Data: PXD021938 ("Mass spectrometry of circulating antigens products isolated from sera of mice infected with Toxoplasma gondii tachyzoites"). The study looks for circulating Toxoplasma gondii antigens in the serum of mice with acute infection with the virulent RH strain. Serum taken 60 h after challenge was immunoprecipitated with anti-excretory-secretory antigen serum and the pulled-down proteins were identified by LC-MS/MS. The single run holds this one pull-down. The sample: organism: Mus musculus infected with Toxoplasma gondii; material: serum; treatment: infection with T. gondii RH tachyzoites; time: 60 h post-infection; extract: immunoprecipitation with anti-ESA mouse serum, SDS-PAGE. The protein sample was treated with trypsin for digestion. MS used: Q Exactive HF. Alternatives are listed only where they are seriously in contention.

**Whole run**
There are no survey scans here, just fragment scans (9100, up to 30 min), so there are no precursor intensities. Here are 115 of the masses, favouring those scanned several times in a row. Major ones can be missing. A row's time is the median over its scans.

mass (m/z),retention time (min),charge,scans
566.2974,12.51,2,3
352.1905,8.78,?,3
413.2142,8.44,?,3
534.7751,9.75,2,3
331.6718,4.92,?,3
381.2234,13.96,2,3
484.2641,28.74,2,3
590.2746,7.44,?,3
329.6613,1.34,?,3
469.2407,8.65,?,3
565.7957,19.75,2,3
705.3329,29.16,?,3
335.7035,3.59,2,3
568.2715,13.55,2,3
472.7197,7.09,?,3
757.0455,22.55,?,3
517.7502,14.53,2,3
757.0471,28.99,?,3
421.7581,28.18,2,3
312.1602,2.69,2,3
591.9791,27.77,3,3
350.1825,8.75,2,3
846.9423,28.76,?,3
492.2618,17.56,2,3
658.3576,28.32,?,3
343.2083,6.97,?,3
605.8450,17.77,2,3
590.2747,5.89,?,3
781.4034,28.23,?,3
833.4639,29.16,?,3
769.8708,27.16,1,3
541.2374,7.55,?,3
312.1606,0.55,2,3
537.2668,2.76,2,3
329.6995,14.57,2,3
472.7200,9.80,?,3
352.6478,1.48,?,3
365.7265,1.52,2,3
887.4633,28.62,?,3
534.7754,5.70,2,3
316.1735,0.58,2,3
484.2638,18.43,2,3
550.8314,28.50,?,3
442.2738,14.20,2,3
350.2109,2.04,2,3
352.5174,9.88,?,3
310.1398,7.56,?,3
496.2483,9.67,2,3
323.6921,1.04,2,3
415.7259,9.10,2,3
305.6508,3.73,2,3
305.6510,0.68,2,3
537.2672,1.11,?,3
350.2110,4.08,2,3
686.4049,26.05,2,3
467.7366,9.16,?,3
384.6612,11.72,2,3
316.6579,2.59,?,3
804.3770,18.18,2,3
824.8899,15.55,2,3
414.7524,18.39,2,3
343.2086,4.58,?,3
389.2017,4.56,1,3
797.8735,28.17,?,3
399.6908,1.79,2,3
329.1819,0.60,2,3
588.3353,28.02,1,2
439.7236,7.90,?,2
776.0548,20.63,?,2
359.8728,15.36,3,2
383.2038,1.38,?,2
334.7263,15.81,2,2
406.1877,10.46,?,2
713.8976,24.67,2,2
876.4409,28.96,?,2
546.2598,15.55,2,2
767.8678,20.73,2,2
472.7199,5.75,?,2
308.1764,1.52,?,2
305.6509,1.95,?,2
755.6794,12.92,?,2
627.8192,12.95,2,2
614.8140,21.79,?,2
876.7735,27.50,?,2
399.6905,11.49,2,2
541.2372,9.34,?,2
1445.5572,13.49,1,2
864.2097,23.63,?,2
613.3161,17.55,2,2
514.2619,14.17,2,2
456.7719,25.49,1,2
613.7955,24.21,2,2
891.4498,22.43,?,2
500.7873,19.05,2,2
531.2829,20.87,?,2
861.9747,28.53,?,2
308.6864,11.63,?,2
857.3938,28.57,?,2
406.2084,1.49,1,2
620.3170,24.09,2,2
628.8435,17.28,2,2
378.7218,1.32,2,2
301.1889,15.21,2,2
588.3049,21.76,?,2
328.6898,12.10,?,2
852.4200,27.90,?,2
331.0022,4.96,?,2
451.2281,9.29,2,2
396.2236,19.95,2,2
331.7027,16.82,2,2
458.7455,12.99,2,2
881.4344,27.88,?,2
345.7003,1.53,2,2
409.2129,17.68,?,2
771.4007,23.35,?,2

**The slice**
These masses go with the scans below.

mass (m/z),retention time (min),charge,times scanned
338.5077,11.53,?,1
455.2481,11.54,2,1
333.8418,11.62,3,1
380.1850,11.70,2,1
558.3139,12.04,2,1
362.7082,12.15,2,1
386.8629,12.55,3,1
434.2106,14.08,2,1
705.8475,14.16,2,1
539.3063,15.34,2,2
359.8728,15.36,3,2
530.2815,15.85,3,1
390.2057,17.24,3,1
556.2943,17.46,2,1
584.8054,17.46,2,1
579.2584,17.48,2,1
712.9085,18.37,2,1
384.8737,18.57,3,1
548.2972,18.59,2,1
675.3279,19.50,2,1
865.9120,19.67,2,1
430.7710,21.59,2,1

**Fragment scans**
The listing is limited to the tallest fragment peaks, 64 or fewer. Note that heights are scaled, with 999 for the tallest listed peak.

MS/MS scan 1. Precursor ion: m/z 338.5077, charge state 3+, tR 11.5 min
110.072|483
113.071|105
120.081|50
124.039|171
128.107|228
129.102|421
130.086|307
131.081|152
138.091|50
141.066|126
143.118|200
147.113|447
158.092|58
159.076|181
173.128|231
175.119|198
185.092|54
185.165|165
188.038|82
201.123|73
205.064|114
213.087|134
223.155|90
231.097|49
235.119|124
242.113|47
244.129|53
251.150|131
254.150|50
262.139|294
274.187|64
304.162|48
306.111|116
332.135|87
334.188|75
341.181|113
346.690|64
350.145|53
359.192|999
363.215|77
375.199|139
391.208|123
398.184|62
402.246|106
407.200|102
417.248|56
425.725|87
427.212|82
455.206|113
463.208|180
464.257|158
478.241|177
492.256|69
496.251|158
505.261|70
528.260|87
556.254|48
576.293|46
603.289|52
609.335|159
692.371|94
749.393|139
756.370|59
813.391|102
ID: VTGM(+15.99)LHPDK (0.99)
Fragment assignments: y3 (359.192), imm. H (110.072), y1 (147.113), y1-H2O (129.102), y1-NH3 (130.086), y2 (262.139), a2 (173.128), TG internal (159.076), y4-H2O (478.241), y5 (609.335), y4 (496.251), TG-CO internal (131.081), y7-CH4SO^2 (375.199), y7-CH4SO (749.393), PD internal (213.087), LH internal (251.150), TG-H2O internal (141.066), HP internal (235.119), TGM(+15.99) internal (306.111), GM(+15.99) internal (205.064), GM(+15.99)LH internal (455.206), y3-H2O (341.181), y7^2 (407.200), y7 (813.391), y6-CH4SO (692.371), LH-CO internal (223.155), b2 (201.123), M(+15.99)LH internal (398.184), y6 (756.370), PD-CO internal (185.092), y2-H2O (244.129), HPD internal (350.145)

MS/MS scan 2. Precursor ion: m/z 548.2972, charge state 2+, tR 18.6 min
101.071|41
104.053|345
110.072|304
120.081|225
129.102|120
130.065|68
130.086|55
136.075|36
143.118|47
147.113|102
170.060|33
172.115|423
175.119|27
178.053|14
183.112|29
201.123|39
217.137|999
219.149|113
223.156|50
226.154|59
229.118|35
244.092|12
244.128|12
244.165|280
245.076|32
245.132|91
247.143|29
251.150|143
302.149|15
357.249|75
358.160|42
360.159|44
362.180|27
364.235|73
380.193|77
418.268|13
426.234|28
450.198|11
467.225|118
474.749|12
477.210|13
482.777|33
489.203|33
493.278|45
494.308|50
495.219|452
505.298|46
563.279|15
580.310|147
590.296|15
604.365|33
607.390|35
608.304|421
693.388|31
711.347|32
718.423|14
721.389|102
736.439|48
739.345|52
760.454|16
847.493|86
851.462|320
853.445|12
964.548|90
ID: MIDELHLPK (0.99)
Fragment assignments: a2 (217.137), DELH internal (495.219), imm. M (104.053), y7 (851.462), imm. H (110.072), y2 (244.165), LH internal (251.150), y1-H2O (129.102), y1 (147.113), b2 (245.132), y8 (964.548), ELH internal (380.193), y3 (357.249), LHL internal (364.235), y2-H2O (226.154), y1-NH3 (130.086), b6 (739.345), y4 (494.308), LH-CO internal (223.156), y6 (736.439), ELHL internal (493.278), b3 (360.159), IDE internal (358.160), ID-CO internal (201.123), ID internal (229.118), y5 (607.390), b4 (489.203), y8^2 (482.777), DE internal (245.076), a6 (711.347), y7^2 (426.234), ELH-H2O internal (362.180), y6-H2O (718.423)

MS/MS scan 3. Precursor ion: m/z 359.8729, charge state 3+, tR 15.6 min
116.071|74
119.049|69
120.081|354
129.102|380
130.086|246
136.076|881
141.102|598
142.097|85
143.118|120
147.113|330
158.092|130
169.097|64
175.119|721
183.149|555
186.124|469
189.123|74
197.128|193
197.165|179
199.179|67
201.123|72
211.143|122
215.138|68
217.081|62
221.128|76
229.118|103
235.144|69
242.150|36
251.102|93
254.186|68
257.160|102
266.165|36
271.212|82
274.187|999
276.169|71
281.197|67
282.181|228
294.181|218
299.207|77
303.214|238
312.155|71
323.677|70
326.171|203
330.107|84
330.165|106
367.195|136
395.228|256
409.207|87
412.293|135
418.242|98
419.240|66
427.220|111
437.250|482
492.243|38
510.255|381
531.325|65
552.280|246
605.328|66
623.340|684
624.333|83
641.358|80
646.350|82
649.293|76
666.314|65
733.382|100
ID: (+57.02)-KLINDYVR (0.85)
Fragment assignments: y2 (274.187), imm. Y (136.076), y1 (175.119), b2-H2O^2 (141.102), y3 (437.250), b1 (186.124), y4 (552.280), b2-NH3 (282.181), b3 (412.293), y1-NH3 (158.092), y2-NH3 (257.160), b5-NH3 (624.333), a2 (271.212), b5 (641.358), b2 (299.207), y5-NH3 (649.293), b2-H2O (281.197), y3-H2O (419.240), y5 (666.314)

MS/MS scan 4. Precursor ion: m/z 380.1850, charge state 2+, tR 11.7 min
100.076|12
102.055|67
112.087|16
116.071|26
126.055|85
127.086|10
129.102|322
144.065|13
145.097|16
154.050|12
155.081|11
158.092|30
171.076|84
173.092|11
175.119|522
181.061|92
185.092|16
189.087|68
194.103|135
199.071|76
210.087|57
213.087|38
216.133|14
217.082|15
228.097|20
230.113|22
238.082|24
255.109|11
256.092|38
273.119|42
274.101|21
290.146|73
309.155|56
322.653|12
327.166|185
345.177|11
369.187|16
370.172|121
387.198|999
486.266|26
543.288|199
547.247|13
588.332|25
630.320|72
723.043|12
ID: ESGVPDR (0.99)
Fragment assignments: y3 (387.198), y1 (175.119), y5 (543.288), y3-NH3 (370.172), b2-H2O (199.071), y2 (290.146), y6 (630.320), a2 (189.087), a1 (102.055), y2-NH3 (273.119), b3-H2O (256.092), PD internal (213.087), y1-NH3 (158.092), y4 (486.266), b3 (274.101), imm. R-NH3 (112.087), y3-H2O (369.187), PD-CO internal (185.092), b2 (217.082)

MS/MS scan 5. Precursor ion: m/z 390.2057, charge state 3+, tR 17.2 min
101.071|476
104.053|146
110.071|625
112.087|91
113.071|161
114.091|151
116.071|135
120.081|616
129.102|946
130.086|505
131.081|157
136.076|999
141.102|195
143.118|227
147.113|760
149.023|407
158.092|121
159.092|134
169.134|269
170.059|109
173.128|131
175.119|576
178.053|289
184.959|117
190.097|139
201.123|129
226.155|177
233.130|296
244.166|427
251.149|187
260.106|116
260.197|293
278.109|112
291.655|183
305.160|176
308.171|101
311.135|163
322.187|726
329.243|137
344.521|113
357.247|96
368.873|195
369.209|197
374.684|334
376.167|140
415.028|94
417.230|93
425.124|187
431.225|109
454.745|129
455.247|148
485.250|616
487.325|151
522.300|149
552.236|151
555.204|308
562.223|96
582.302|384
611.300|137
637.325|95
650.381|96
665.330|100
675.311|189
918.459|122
ID: M(+15.99)IDELH(+57.02)LPK (0.25); M(+15.99)IDE(+57.02)LHLPK (0.20); (+57.02)-M(+15.99)IDELHLPK (0.15); M(+15.99)ID(+57.02)ELHLPK (0.15)
Fragment assignments (top candidate): y1-H2O (129.102), y1 (147.113), imm. H (110.071), y1-NH3 (130.086), y2 (244.166), a2 (233.130), precursor-CH4SO^3 M+1 (369.209), precursor-CH4SO^3 (368.873), y2-H2O (226.155), y7^2 M+1 (455.247), imm. M (104.053), y7^2 (454.745), y3 (357.247)

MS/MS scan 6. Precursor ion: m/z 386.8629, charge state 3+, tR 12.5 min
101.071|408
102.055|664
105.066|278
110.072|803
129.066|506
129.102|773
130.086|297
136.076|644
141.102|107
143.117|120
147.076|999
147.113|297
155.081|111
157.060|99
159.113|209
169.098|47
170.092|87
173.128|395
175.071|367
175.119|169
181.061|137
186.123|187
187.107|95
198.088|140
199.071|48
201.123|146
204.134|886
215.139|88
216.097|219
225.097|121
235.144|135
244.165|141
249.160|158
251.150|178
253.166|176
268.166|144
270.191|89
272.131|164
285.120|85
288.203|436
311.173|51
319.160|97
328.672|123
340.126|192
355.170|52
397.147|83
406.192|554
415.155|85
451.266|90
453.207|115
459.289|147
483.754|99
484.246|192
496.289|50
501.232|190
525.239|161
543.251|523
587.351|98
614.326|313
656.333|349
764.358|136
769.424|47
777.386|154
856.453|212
ID: SSQSLLHSN(+0.98)GK (0.99)
Fragment assignments: a2 (147.076), y2 (204.134), imm. H (110.072), y1-H2O (129.102), y4 (406.192), y5 (543.251), imm. Q (101.071), SL-CO internal (173.128), b2 (175.071), y6 (656.333), y1 (147.113), y1-NH3 (130.086), SQ internal (216.097), y8 (856.453), y9-NH3^2 (484.246), HSN(+0.98) internal (340.126), y2-H2O (186.123), LH internal (251.150), y5^2 (272.131), y5-H2O (525.239), SL internal (201.123), SQ-H2O internal (198.088), y6^2 (328.672), HS internal (225.097), LHSN(+0.98) internal (453.207), y9-H2O^2 (483.754), b2-H2O (157.060), y3 (319.160), y2-NH3 (187.107), SLLH internal (451.266), b3-H2O (285.120), HSN(+0.98)G internal (397.147), y7 (769.424)

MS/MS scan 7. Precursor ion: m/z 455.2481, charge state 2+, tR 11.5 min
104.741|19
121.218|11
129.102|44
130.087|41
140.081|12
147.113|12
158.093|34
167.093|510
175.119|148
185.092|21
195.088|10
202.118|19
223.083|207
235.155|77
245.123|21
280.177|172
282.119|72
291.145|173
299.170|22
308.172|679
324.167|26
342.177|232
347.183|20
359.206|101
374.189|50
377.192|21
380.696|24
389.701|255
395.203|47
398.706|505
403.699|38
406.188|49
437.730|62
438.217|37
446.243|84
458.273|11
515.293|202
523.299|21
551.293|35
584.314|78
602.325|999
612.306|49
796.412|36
ID: LH(+57.02)SGVPSR (0.90)
Fragment assignments: y6 (602.325), b2 (308.172), y7^2 (398.706), y7-H2O^2 (389.701), y3-NH3 (342.177), y5 (515.293), a2 (280.177), y1 (175.119), y3 (359.206), precursor-H2O^2 (446.243), y6-H2O (584.314), H(+57.02)S internal (282.119), b3 (395.203), y7 (796.412), b5 (551.293), y1-NH3 (158.093), b3-H2O (377.192), a5 (523.299), PS internal (185.092), y2-NH3 (245.123), y4 (458.273)

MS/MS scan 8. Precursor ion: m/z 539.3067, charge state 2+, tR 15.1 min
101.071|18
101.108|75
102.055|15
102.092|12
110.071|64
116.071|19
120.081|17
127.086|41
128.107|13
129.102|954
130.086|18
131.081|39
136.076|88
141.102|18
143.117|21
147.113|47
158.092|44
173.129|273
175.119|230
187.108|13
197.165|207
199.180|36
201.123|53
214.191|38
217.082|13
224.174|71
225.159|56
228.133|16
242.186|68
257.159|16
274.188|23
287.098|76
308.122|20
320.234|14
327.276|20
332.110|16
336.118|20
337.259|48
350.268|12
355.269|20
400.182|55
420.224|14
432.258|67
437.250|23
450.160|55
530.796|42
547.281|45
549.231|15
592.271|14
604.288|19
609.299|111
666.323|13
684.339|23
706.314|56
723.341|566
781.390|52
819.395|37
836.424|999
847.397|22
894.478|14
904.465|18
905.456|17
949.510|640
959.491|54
The same neutral mass as scan 3, in a different charge state. A modification may sit on another residue here, which would move the fragments between the two sites. The peaks in common include that scan's y1, y2 and y3.
ID: KLIND(+57.02)YVR (0.90)
Fragment assignments: y6 (836.424), y7 (949.510), y5 (723.341), y1 (175.119), y4 (609.299), imm. Y (136.076), ND(+57.02) internal (287.098), a1 (101.108), b2-H2O (224.174), b2 (242.186), y5-NH3 (706.314), b2-NH3 (225.159), IND(+57.02) internal (400.182), ND(+57.02)Y internal (450.160), b3-H2O (337.259), y1-NH3 (158.092), precursor-NH3^2 (530.796), a2 (214.191), y6-NH3 (819.395), y3 (437.250), y2 (274.188), b3 (355.269), D(+57.02)Y internal (336.118), D(+57.02)Y-CO internal (308.122), a3 (327.276), IN internal (228.133), y2-NH3 (257.159), ND(+57.02)YV internal (549.231), y3-NH3 (420.224), y4-NH3 (592.271)

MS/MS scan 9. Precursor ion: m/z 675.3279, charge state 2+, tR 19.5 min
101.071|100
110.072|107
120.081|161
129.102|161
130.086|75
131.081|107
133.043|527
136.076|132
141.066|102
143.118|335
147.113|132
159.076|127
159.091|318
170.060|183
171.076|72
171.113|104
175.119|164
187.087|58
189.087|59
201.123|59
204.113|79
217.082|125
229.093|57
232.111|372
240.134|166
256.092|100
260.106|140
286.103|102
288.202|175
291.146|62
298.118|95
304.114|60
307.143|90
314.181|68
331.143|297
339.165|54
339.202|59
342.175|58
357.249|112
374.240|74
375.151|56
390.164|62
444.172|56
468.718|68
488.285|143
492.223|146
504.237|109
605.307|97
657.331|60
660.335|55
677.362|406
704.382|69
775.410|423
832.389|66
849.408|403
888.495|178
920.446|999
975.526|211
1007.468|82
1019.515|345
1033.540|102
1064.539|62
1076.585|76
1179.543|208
ID: GIC(+57.02)VAD(+57.02)PYEIR (0.90)
Fragment assignments: y7 (920.446), imm. C(cam) (133.043), y5 (677.362), y6 (849.408), y8 (1019.515), a2 (143.118), b3 (331.143), y9 (1179.543), y2 (288.202), y1 (175.119), imm. Y (136.076), b2 (171.113), y6-NH3 (832.389), PYE internal (390.164), y5-NH3 (660.335)

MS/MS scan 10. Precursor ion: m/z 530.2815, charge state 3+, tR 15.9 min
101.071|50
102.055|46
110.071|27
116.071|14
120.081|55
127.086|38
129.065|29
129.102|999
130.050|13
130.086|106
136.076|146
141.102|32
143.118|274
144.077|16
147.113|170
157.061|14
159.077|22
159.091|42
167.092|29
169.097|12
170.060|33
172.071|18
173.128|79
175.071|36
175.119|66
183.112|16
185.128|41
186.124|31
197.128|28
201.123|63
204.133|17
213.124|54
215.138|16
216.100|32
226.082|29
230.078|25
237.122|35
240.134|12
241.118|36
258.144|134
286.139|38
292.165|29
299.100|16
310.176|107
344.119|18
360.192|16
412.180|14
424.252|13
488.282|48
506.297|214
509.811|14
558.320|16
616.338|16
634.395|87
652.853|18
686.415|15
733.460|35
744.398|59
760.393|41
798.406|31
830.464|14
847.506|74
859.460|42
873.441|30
ID: (+57.02)-VENGDGINVKPVYK (0.55); (+57.02)-VENGDGLNVKPVYK (0.15)
Fragment assignments (top candidate): a1 (129.102), y4 (506.297), y1 (147.113), imm. Y (136.076), a2 (258.144), y2 (310.176), y1-NH3 (130.086), y5 (634.395), y7 (847.506), imm. E (102.055), b2 (286.139), y6 (733.460), y2-H2O (292.165), PV internal (197.128), GDG internal (230.078), NG internal (172.071), NGDG internal (344.119), PVY internal (360.192), NG-CO internal (144.077), y7^2 (424.252)

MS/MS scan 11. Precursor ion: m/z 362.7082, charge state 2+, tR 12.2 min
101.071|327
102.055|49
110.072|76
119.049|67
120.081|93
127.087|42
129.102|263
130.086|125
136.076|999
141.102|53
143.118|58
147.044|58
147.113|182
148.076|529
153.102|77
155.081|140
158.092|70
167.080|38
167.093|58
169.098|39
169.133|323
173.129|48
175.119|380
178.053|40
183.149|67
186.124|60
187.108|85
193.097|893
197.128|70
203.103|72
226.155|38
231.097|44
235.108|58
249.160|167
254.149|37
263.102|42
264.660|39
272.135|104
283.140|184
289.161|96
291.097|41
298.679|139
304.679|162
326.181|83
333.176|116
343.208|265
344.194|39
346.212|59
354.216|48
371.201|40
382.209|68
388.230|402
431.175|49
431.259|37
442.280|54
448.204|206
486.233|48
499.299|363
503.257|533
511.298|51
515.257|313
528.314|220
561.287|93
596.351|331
ID: (+57.02)-APGVPAR (0.85)
Fragment assignments: y1 (175.119), y5 (499.299), y6 (596.351), a1 (101.071), y3 (343.208), b3 (283.140), y6^2 (298.679), y3-NH3 (326.181), y1-NH3 (158.092), b4 (382.209), y4 (442.280), a4 (354.216), PGV internal (254.149)

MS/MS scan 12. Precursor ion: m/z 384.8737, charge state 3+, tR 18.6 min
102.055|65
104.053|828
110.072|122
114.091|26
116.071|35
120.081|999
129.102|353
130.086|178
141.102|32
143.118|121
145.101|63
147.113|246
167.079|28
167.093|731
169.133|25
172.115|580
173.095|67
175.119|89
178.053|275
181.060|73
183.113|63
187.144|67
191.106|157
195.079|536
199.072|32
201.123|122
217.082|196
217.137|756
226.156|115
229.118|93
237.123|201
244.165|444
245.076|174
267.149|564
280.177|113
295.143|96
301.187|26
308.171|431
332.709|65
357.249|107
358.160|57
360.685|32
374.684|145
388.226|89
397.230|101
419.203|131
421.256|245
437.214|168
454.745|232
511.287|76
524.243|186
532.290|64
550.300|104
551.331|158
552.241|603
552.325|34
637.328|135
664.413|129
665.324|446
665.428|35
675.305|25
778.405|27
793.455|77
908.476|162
Against scan 2, this peptide measures about 57.02 Da heavier. Recurring here: that scan's y1, y2 and y3. Moved by the same mass, divided by the ion's charge: scan 2's y4 to 551.331, y5 to 664.413, y6 to 793.455, y7 to 908.476, y7^2 to 454.745.
ID: MIDELH(+57.02)LPK (0.90)
Fragment assignments: imm. M (104.053), a2 (217.137), DELH(+57.02) internal (552.241), y2 (244.165), y1-H2O (129.102), y1 (147.113), LH(+57.02)L internal (421.256), y7^2 (454.745), y1-NH3 (130.086), ELH(+57.02) internal (437.214), y7 (908.476), y4 (551.331), ELH(+57.02)-H2O internal (419.203), y5 (664.413), imm. H (110.072), y2-H2O (226.156), y3 (357.249), ELH(+57.02)L internal (550.300), y6^2 (397.230), y6-H2O^2 (388.226), y6 (793.455), y8^2 (511.287), y5^2 (332.709), imm. E (102.055), IDE internal (358.160)

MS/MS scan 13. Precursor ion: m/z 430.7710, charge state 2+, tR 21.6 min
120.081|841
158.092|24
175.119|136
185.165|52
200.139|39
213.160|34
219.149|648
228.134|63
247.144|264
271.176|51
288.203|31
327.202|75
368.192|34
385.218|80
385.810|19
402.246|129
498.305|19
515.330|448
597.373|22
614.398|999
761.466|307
ID: VFVINLR (0.99)
Fragment assignments: y5 (614.398), imm. F (120.081), a2 (219.149), y4 (515.330), y6 (761.466), b2 (247.144), y1 (175.119), y3 (402.246), y3-NH3 (385.218), VIN internal (327.202), IN internal (228.134), VI-CO internal (185.165), y2-NH3 (271.176), IN-CO internal (200.139), VI internal (213.160), y2 (288.203), y1-NH3 (158.092), y5-NH3 (597.373), y4-NH3 (498.305)

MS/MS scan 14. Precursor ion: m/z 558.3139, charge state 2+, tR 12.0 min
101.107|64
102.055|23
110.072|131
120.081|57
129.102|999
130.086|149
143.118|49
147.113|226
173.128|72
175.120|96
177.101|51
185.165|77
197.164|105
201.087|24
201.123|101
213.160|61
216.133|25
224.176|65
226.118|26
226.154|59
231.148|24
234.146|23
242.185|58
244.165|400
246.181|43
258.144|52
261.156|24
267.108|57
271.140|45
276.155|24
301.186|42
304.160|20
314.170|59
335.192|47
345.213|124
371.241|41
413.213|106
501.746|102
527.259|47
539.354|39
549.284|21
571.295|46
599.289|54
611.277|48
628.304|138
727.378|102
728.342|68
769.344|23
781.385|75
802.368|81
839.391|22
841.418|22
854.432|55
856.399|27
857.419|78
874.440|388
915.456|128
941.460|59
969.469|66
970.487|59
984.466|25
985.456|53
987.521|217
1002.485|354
ID: KLFVTNHEK (0.99)
Fragment assignments: y1-H2O (129.102), y7 (874.440), y1 (147.113), y8 (987.521), y1-NH3 (130.086), y5 (628.304), imm. H (110.072), y3 (413.213), y6 (727.378), y7-NH3 (857.419), b2-H2O (224.176), a1 (101.107), b2 (242.185), imm. F (120.081), y2-H2O (258.144), y5-NH3 (611.277), y4 (527.259), b3-H2O (371.241), y2 (276.155), imm. E (102.055)

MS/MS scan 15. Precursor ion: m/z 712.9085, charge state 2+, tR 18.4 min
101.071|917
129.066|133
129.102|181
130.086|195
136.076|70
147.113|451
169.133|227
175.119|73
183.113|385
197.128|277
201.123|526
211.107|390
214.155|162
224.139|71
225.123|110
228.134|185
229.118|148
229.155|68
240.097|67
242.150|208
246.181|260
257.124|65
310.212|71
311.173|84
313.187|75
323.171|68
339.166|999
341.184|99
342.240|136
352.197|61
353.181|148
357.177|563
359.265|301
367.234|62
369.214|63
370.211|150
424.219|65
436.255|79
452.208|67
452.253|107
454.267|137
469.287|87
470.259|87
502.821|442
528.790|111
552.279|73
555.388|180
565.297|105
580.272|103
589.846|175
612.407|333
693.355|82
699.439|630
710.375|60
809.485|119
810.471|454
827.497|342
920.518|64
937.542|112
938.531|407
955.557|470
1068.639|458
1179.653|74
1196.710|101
ID: unknown

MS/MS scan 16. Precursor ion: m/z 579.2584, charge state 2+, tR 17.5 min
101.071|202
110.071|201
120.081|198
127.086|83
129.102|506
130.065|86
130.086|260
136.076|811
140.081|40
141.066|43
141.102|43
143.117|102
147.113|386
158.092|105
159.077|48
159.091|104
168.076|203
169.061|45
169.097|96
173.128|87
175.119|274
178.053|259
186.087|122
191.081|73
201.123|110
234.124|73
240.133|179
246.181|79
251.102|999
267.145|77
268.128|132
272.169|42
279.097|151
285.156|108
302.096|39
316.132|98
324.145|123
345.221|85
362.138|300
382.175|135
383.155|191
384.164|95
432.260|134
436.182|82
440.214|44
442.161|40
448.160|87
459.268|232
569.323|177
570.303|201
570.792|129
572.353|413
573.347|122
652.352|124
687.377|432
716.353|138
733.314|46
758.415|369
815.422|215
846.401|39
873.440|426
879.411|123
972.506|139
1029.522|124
ID: DYYM(+15.99)HWVK (0.99)
Fragment assignments: a2 (251.102), imm. Y (136.076), y1-H2O (129.102), y1 (147.113), y1-NH3 (130.086), y6-CH4SO (815.422), imm. H (110.071), y4 (569.323), b2 (279.097), y5 (716.353), y3 (432.260), y5-CH4SO (652.352), y6 (879.411), imm. W (159.091), y2 (246.181), y6^2 (440.214), b3 (442.161)
Another precursor seems to contribute: QGVDADINGLR, charge 2, m/z 579.30; its peaks: y1 (175.119), b2 (186.087), b3 (285.156), y3 (345.221), y4 (459.268), y5 (572.353), y6 (687.377), y7 (758.415), y8 (873.440), y9 (972.506)

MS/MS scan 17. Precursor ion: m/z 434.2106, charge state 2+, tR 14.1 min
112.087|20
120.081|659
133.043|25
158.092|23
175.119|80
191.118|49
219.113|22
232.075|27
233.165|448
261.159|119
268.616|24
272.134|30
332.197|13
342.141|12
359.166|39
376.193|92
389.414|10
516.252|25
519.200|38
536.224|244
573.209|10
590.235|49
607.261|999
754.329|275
ID: LFAC(+57.02)SNR (0.99)
Fragment assignments: y5 (607.261), imm. F (120.081), a2 (233.165), y6 (754.329), y4 (536.224), b2 (261.159), y3 (376.193), y1 (175.119), y5-NH3 (590.235), FA-CO internal (191.118), y3-NH3 (359.166), y4-NH3 (519.200), y2-NH3 (272.134), AC(+57.02) internal (232.075), imm. C(cam) (133.043), y4^2 (268.616), y1-NH3 (158.092), FA internal (219.113), imm. R-NH3 (112.087), b3 (332.197)

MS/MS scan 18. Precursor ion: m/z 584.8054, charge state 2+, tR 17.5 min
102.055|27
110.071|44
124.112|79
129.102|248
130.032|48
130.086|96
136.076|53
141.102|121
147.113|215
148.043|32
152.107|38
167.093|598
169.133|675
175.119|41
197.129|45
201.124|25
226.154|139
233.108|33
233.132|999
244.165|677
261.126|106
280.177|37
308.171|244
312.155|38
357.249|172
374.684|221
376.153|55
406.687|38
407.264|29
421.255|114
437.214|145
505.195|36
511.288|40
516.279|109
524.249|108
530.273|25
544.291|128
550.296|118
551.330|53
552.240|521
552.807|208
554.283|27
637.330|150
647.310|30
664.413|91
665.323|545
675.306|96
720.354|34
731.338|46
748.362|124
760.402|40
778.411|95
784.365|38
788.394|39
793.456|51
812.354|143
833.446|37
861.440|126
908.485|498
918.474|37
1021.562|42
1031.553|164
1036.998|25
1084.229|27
Relative to scan 12, the neutral mass is about 16.00 Da heavier. The peaks in common include scan 12's y1, y2, y3, y4, y5, y6, y7 and y8^2.
ID: M(+15.99)IDELH(+57.02)LPK (0.75)
Fragment assignments: a2 (233.132), y2 (244.165), DELH(+57.02) internal (552.240), y7 (908.485), y1-H2O (129.102), y1 (147.113), precursor-CH4SO^2 (552.807), y3 (357.249), ELH(+57.02) internal (437.214), b6 (812.354), y2-H2O (226.154), b7-CH4SO (861.440), b6-CH4SO (748.362), ELH(+57.02)L internal (550.296), LH(+57.02)L internal (421.255), b2 (261.126), y1-NH3 (130.086), y5 (664.413), b3 (376.153), y4 (551.330), y6 (793.456), b2-CH4SO (197.129), imm. H (110.071), y8 (1021.562), y8^2 (511.288), a6 (784.365), b6^2 (406.687), b3-CH4SO (312.155), b4 (505.195), b5-CH4SO (554.283), imm. E (102.055)

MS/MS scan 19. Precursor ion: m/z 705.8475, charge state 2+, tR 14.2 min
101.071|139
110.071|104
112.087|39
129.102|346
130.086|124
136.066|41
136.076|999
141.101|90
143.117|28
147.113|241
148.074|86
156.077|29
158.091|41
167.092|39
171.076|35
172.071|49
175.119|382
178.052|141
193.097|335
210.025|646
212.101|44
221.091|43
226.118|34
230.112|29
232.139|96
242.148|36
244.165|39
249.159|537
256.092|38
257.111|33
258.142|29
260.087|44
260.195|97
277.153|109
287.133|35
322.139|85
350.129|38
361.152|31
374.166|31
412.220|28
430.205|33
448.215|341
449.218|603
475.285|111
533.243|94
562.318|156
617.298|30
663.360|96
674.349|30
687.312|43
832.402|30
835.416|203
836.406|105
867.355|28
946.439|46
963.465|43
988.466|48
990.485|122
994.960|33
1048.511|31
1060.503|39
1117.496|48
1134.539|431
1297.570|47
ID: IYGNQD(+57.02)TSSQLK (0.90)
Fragment assignments: imm. Y (136.076), a2 (249.159), y10 (1134.539), y1-H2O (129.102), b4 (448.215), YG-CO internal (193.097), y1 (147.113), y7 (835.416), y5 (562.318), imm. Q (101.071), y1-NH3 (130.086), y4 (475.285), b2 (277.153), y2 (260.195), y6 (663.360), GN internal (172.071), y10-NH3 (1117.496), y11 (1297.570), y8-NH3 (946.439), YG internal (221.091), y8 (963.465), y9-NH3 (1060.503), QL internal (242.148), b4-H2O (430.205)

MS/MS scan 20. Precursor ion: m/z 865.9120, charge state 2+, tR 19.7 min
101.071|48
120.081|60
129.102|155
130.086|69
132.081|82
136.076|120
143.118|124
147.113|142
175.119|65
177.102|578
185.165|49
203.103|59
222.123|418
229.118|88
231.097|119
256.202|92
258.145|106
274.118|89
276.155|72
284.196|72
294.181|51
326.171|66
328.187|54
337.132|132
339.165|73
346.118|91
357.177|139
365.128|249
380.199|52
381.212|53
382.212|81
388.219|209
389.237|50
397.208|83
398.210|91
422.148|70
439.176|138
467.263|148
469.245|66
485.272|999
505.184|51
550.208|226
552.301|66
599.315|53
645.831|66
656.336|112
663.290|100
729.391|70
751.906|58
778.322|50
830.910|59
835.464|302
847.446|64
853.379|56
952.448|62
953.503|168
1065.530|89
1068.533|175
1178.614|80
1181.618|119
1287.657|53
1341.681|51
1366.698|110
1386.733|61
ID: (+57.02)-FC(+57.02)GQLDSPLGNPPGSK (0.90)
Fragment assignments: y5 (485.272), a1 (177.102), b2 (365.128), b4 (550.208), y4 (388.219), y11 (1068.533), y10 (953.503), y1-H2O (129.102), y5-H2O (467.263), y1 (147.113), QLD internal (357.177), a2 (337.132), y12 (1181.618), y7 (656.336), y14 (1366.698), b5 (663.290), C(+57.02)GQ internal (346.118), LD internal (229.118), PPGS internal (339.165), b3 (422.148), y1-NH3 (130.086), imm. F (120.081), y6 (599.315), b6 (778.322), imm. Q (101.071)

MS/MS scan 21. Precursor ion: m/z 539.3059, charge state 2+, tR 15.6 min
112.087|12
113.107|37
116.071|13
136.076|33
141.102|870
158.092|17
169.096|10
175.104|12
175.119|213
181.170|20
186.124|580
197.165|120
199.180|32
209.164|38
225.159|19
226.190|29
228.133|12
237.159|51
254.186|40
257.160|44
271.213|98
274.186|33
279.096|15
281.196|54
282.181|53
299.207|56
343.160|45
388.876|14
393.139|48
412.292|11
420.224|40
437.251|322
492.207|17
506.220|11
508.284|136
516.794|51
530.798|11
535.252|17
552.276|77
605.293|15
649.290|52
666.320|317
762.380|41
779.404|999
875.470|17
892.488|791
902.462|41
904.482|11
The same neutral mass as scan 3, in a different charge state and at about the same time. Shared peaks include that scan's b1, b2, b3, y1, y2, y3, y4 and y5.
ID: (+57.02)-KLINDYVR (0.90)
Fragment assignments: y6 (779.404), y7 (892.488), b1 (186.124), y3 (437.251), y5 (666.320), y1 (175.119), a2 (271.213), y4 (552.276), b2 (299.207), b2-H2O (281.196), b2-NH3 (282.181), y5-NH3 (649.290), NDY internal (393.139), IND internal (343.160), y2-NH3 (257.160), y6-NH3 (762.380), y3-NH3 (420.224), imm. Y (136.076), y2 (274.186), y1-NH3 (158.092), NDYV internal (492.207), y7-NH3 (875.470), y4-NH3 (535.252), DY internal (279.096), IN internal (228.133), imm. R-NH3 (112.087), b3 (412.292)

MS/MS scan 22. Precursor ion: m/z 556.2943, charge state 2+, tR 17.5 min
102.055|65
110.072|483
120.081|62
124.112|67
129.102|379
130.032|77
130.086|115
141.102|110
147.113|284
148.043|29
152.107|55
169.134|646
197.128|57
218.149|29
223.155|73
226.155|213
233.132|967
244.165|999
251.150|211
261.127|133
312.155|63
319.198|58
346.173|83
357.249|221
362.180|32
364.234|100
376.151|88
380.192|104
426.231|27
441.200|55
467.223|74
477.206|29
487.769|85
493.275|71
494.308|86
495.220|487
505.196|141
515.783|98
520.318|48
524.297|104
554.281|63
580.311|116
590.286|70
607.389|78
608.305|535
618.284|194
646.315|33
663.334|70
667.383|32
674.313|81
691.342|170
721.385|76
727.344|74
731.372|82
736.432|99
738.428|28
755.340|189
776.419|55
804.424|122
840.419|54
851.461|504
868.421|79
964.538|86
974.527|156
Against scan 2, the neutral mass is about 15.99 Da heavier. Recurring here: scan 2's y2, y3, y4, y5, y6, y7, y7^2 and y8. Shifted by that mass: that scan's b2 to 261.127, b3 to 376.151, b4 to 505.196, b6 to 755.340.
ID: M(+15.99)IDELHLPK (0.99)
Fragment assignments: y2 (244.165), a2 (233.132), y7 (851.461), DELH internal (495.220), imm. H (110.072), y1-H2O (129.102), y1 (147.113), y3 (357.249), y2-H2O (226.155), LH internal (251.150), b5 (618.284), b6 (755.340), b6-CH4SO (691.342), b4 (505.196), b2 (261.127), b7-CH4SO (804.424), y1-NH3 (130.086), ELH internal (380.192), precursor-CH4SO^2 (524.297), LHL internal (364.234), y6 (736.432), b3 (376.151), y8 (964.538), y4 (494.308), b7 (868.421), y5 (607.389), a6 (727.344), LH-CO internal (223.155), ELHL internal (493.275), a5 (590.286), imm. E (102.055), b3-CH4SO (312.155), b5-CH4SO (554.281), b2-CH4SO (197.128), b4-CH4SO (441.200), ELH-H2O internal (362.180), y7^2 (426.231)

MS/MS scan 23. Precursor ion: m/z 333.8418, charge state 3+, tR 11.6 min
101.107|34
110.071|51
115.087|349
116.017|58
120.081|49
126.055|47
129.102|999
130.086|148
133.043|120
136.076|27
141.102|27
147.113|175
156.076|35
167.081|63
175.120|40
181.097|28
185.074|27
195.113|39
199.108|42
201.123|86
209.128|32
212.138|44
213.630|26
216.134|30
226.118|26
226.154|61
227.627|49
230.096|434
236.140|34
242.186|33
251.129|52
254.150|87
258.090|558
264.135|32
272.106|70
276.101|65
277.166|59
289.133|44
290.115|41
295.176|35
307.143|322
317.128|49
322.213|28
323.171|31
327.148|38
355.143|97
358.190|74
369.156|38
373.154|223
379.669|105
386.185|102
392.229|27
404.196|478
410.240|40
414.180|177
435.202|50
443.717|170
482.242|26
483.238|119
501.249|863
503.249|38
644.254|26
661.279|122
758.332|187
ID: IKPC(+57.02)PPC(+57.02)K (0.99)
Fragment assignments: y1-H2O (129.102), y4 (501.249), y3 (404.196), y2 (307.143), y6 (758.332), y1 (147.113), y7^2 (443.717), y1-NH3 (130.086), y5 (661.279), imm. C(cam) (133.043), y4-H2O (483.238), y6^2 (379.669), y3-H2O (386.185), PC(+57.02)P internal (355.143), y4^2 (251.129), y7-NH3^2 (435.202), y2-H2O (289.133), y2-NH3 (290.115), imm. K (101.107), b2 (242.186), b3-NH3 (322.213), b4-NH3 (482.242), y5-NH3 (644.254)

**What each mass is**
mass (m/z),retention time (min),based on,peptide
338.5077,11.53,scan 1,VTGM(+15.99)LHPDK
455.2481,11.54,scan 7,LH(+57.02)SGVPSR
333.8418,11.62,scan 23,IKPC(+57.02)PPC(+57.02)K
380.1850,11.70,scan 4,ESGVPDR
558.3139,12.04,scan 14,KLFVTNHEK
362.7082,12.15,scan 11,(+57.02)-APGVPAR
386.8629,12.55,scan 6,SSQSLLHSN(+0.98)GK
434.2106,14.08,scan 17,LFAC(+57.02)SNR
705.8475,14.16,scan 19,IYGNQD(+57.02)TSSQLK
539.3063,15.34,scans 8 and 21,KLIND(+57.02)YVR
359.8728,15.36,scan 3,(+57.02)-KLINDYVR
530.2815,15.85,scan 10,(+57.02)-VENGDGINVKPVYK (uncertain)
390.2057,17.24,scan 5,M(+15.99)IDELH(+57.02)LPK (only a guess)
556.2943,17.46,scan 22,M(+15.99)IDELHLPK
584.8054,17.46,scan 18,M(+15.99)IDELH(+57.02)LPK (uncertain)
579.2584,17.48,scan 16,DYYM(+15.99)HWVK
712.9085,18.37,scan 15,unlabelled
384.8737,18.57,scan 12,MIDELH(+57.02)LPK
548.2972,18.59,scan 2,MIDELHLPK
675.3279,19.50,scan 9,GIC(+57.02)VAD(+57.02)PYEIR
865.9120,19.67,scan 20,(+57.02)-FC(+57.02)GQLDSPLGNPPGSK
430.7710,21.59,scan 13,VFVINLR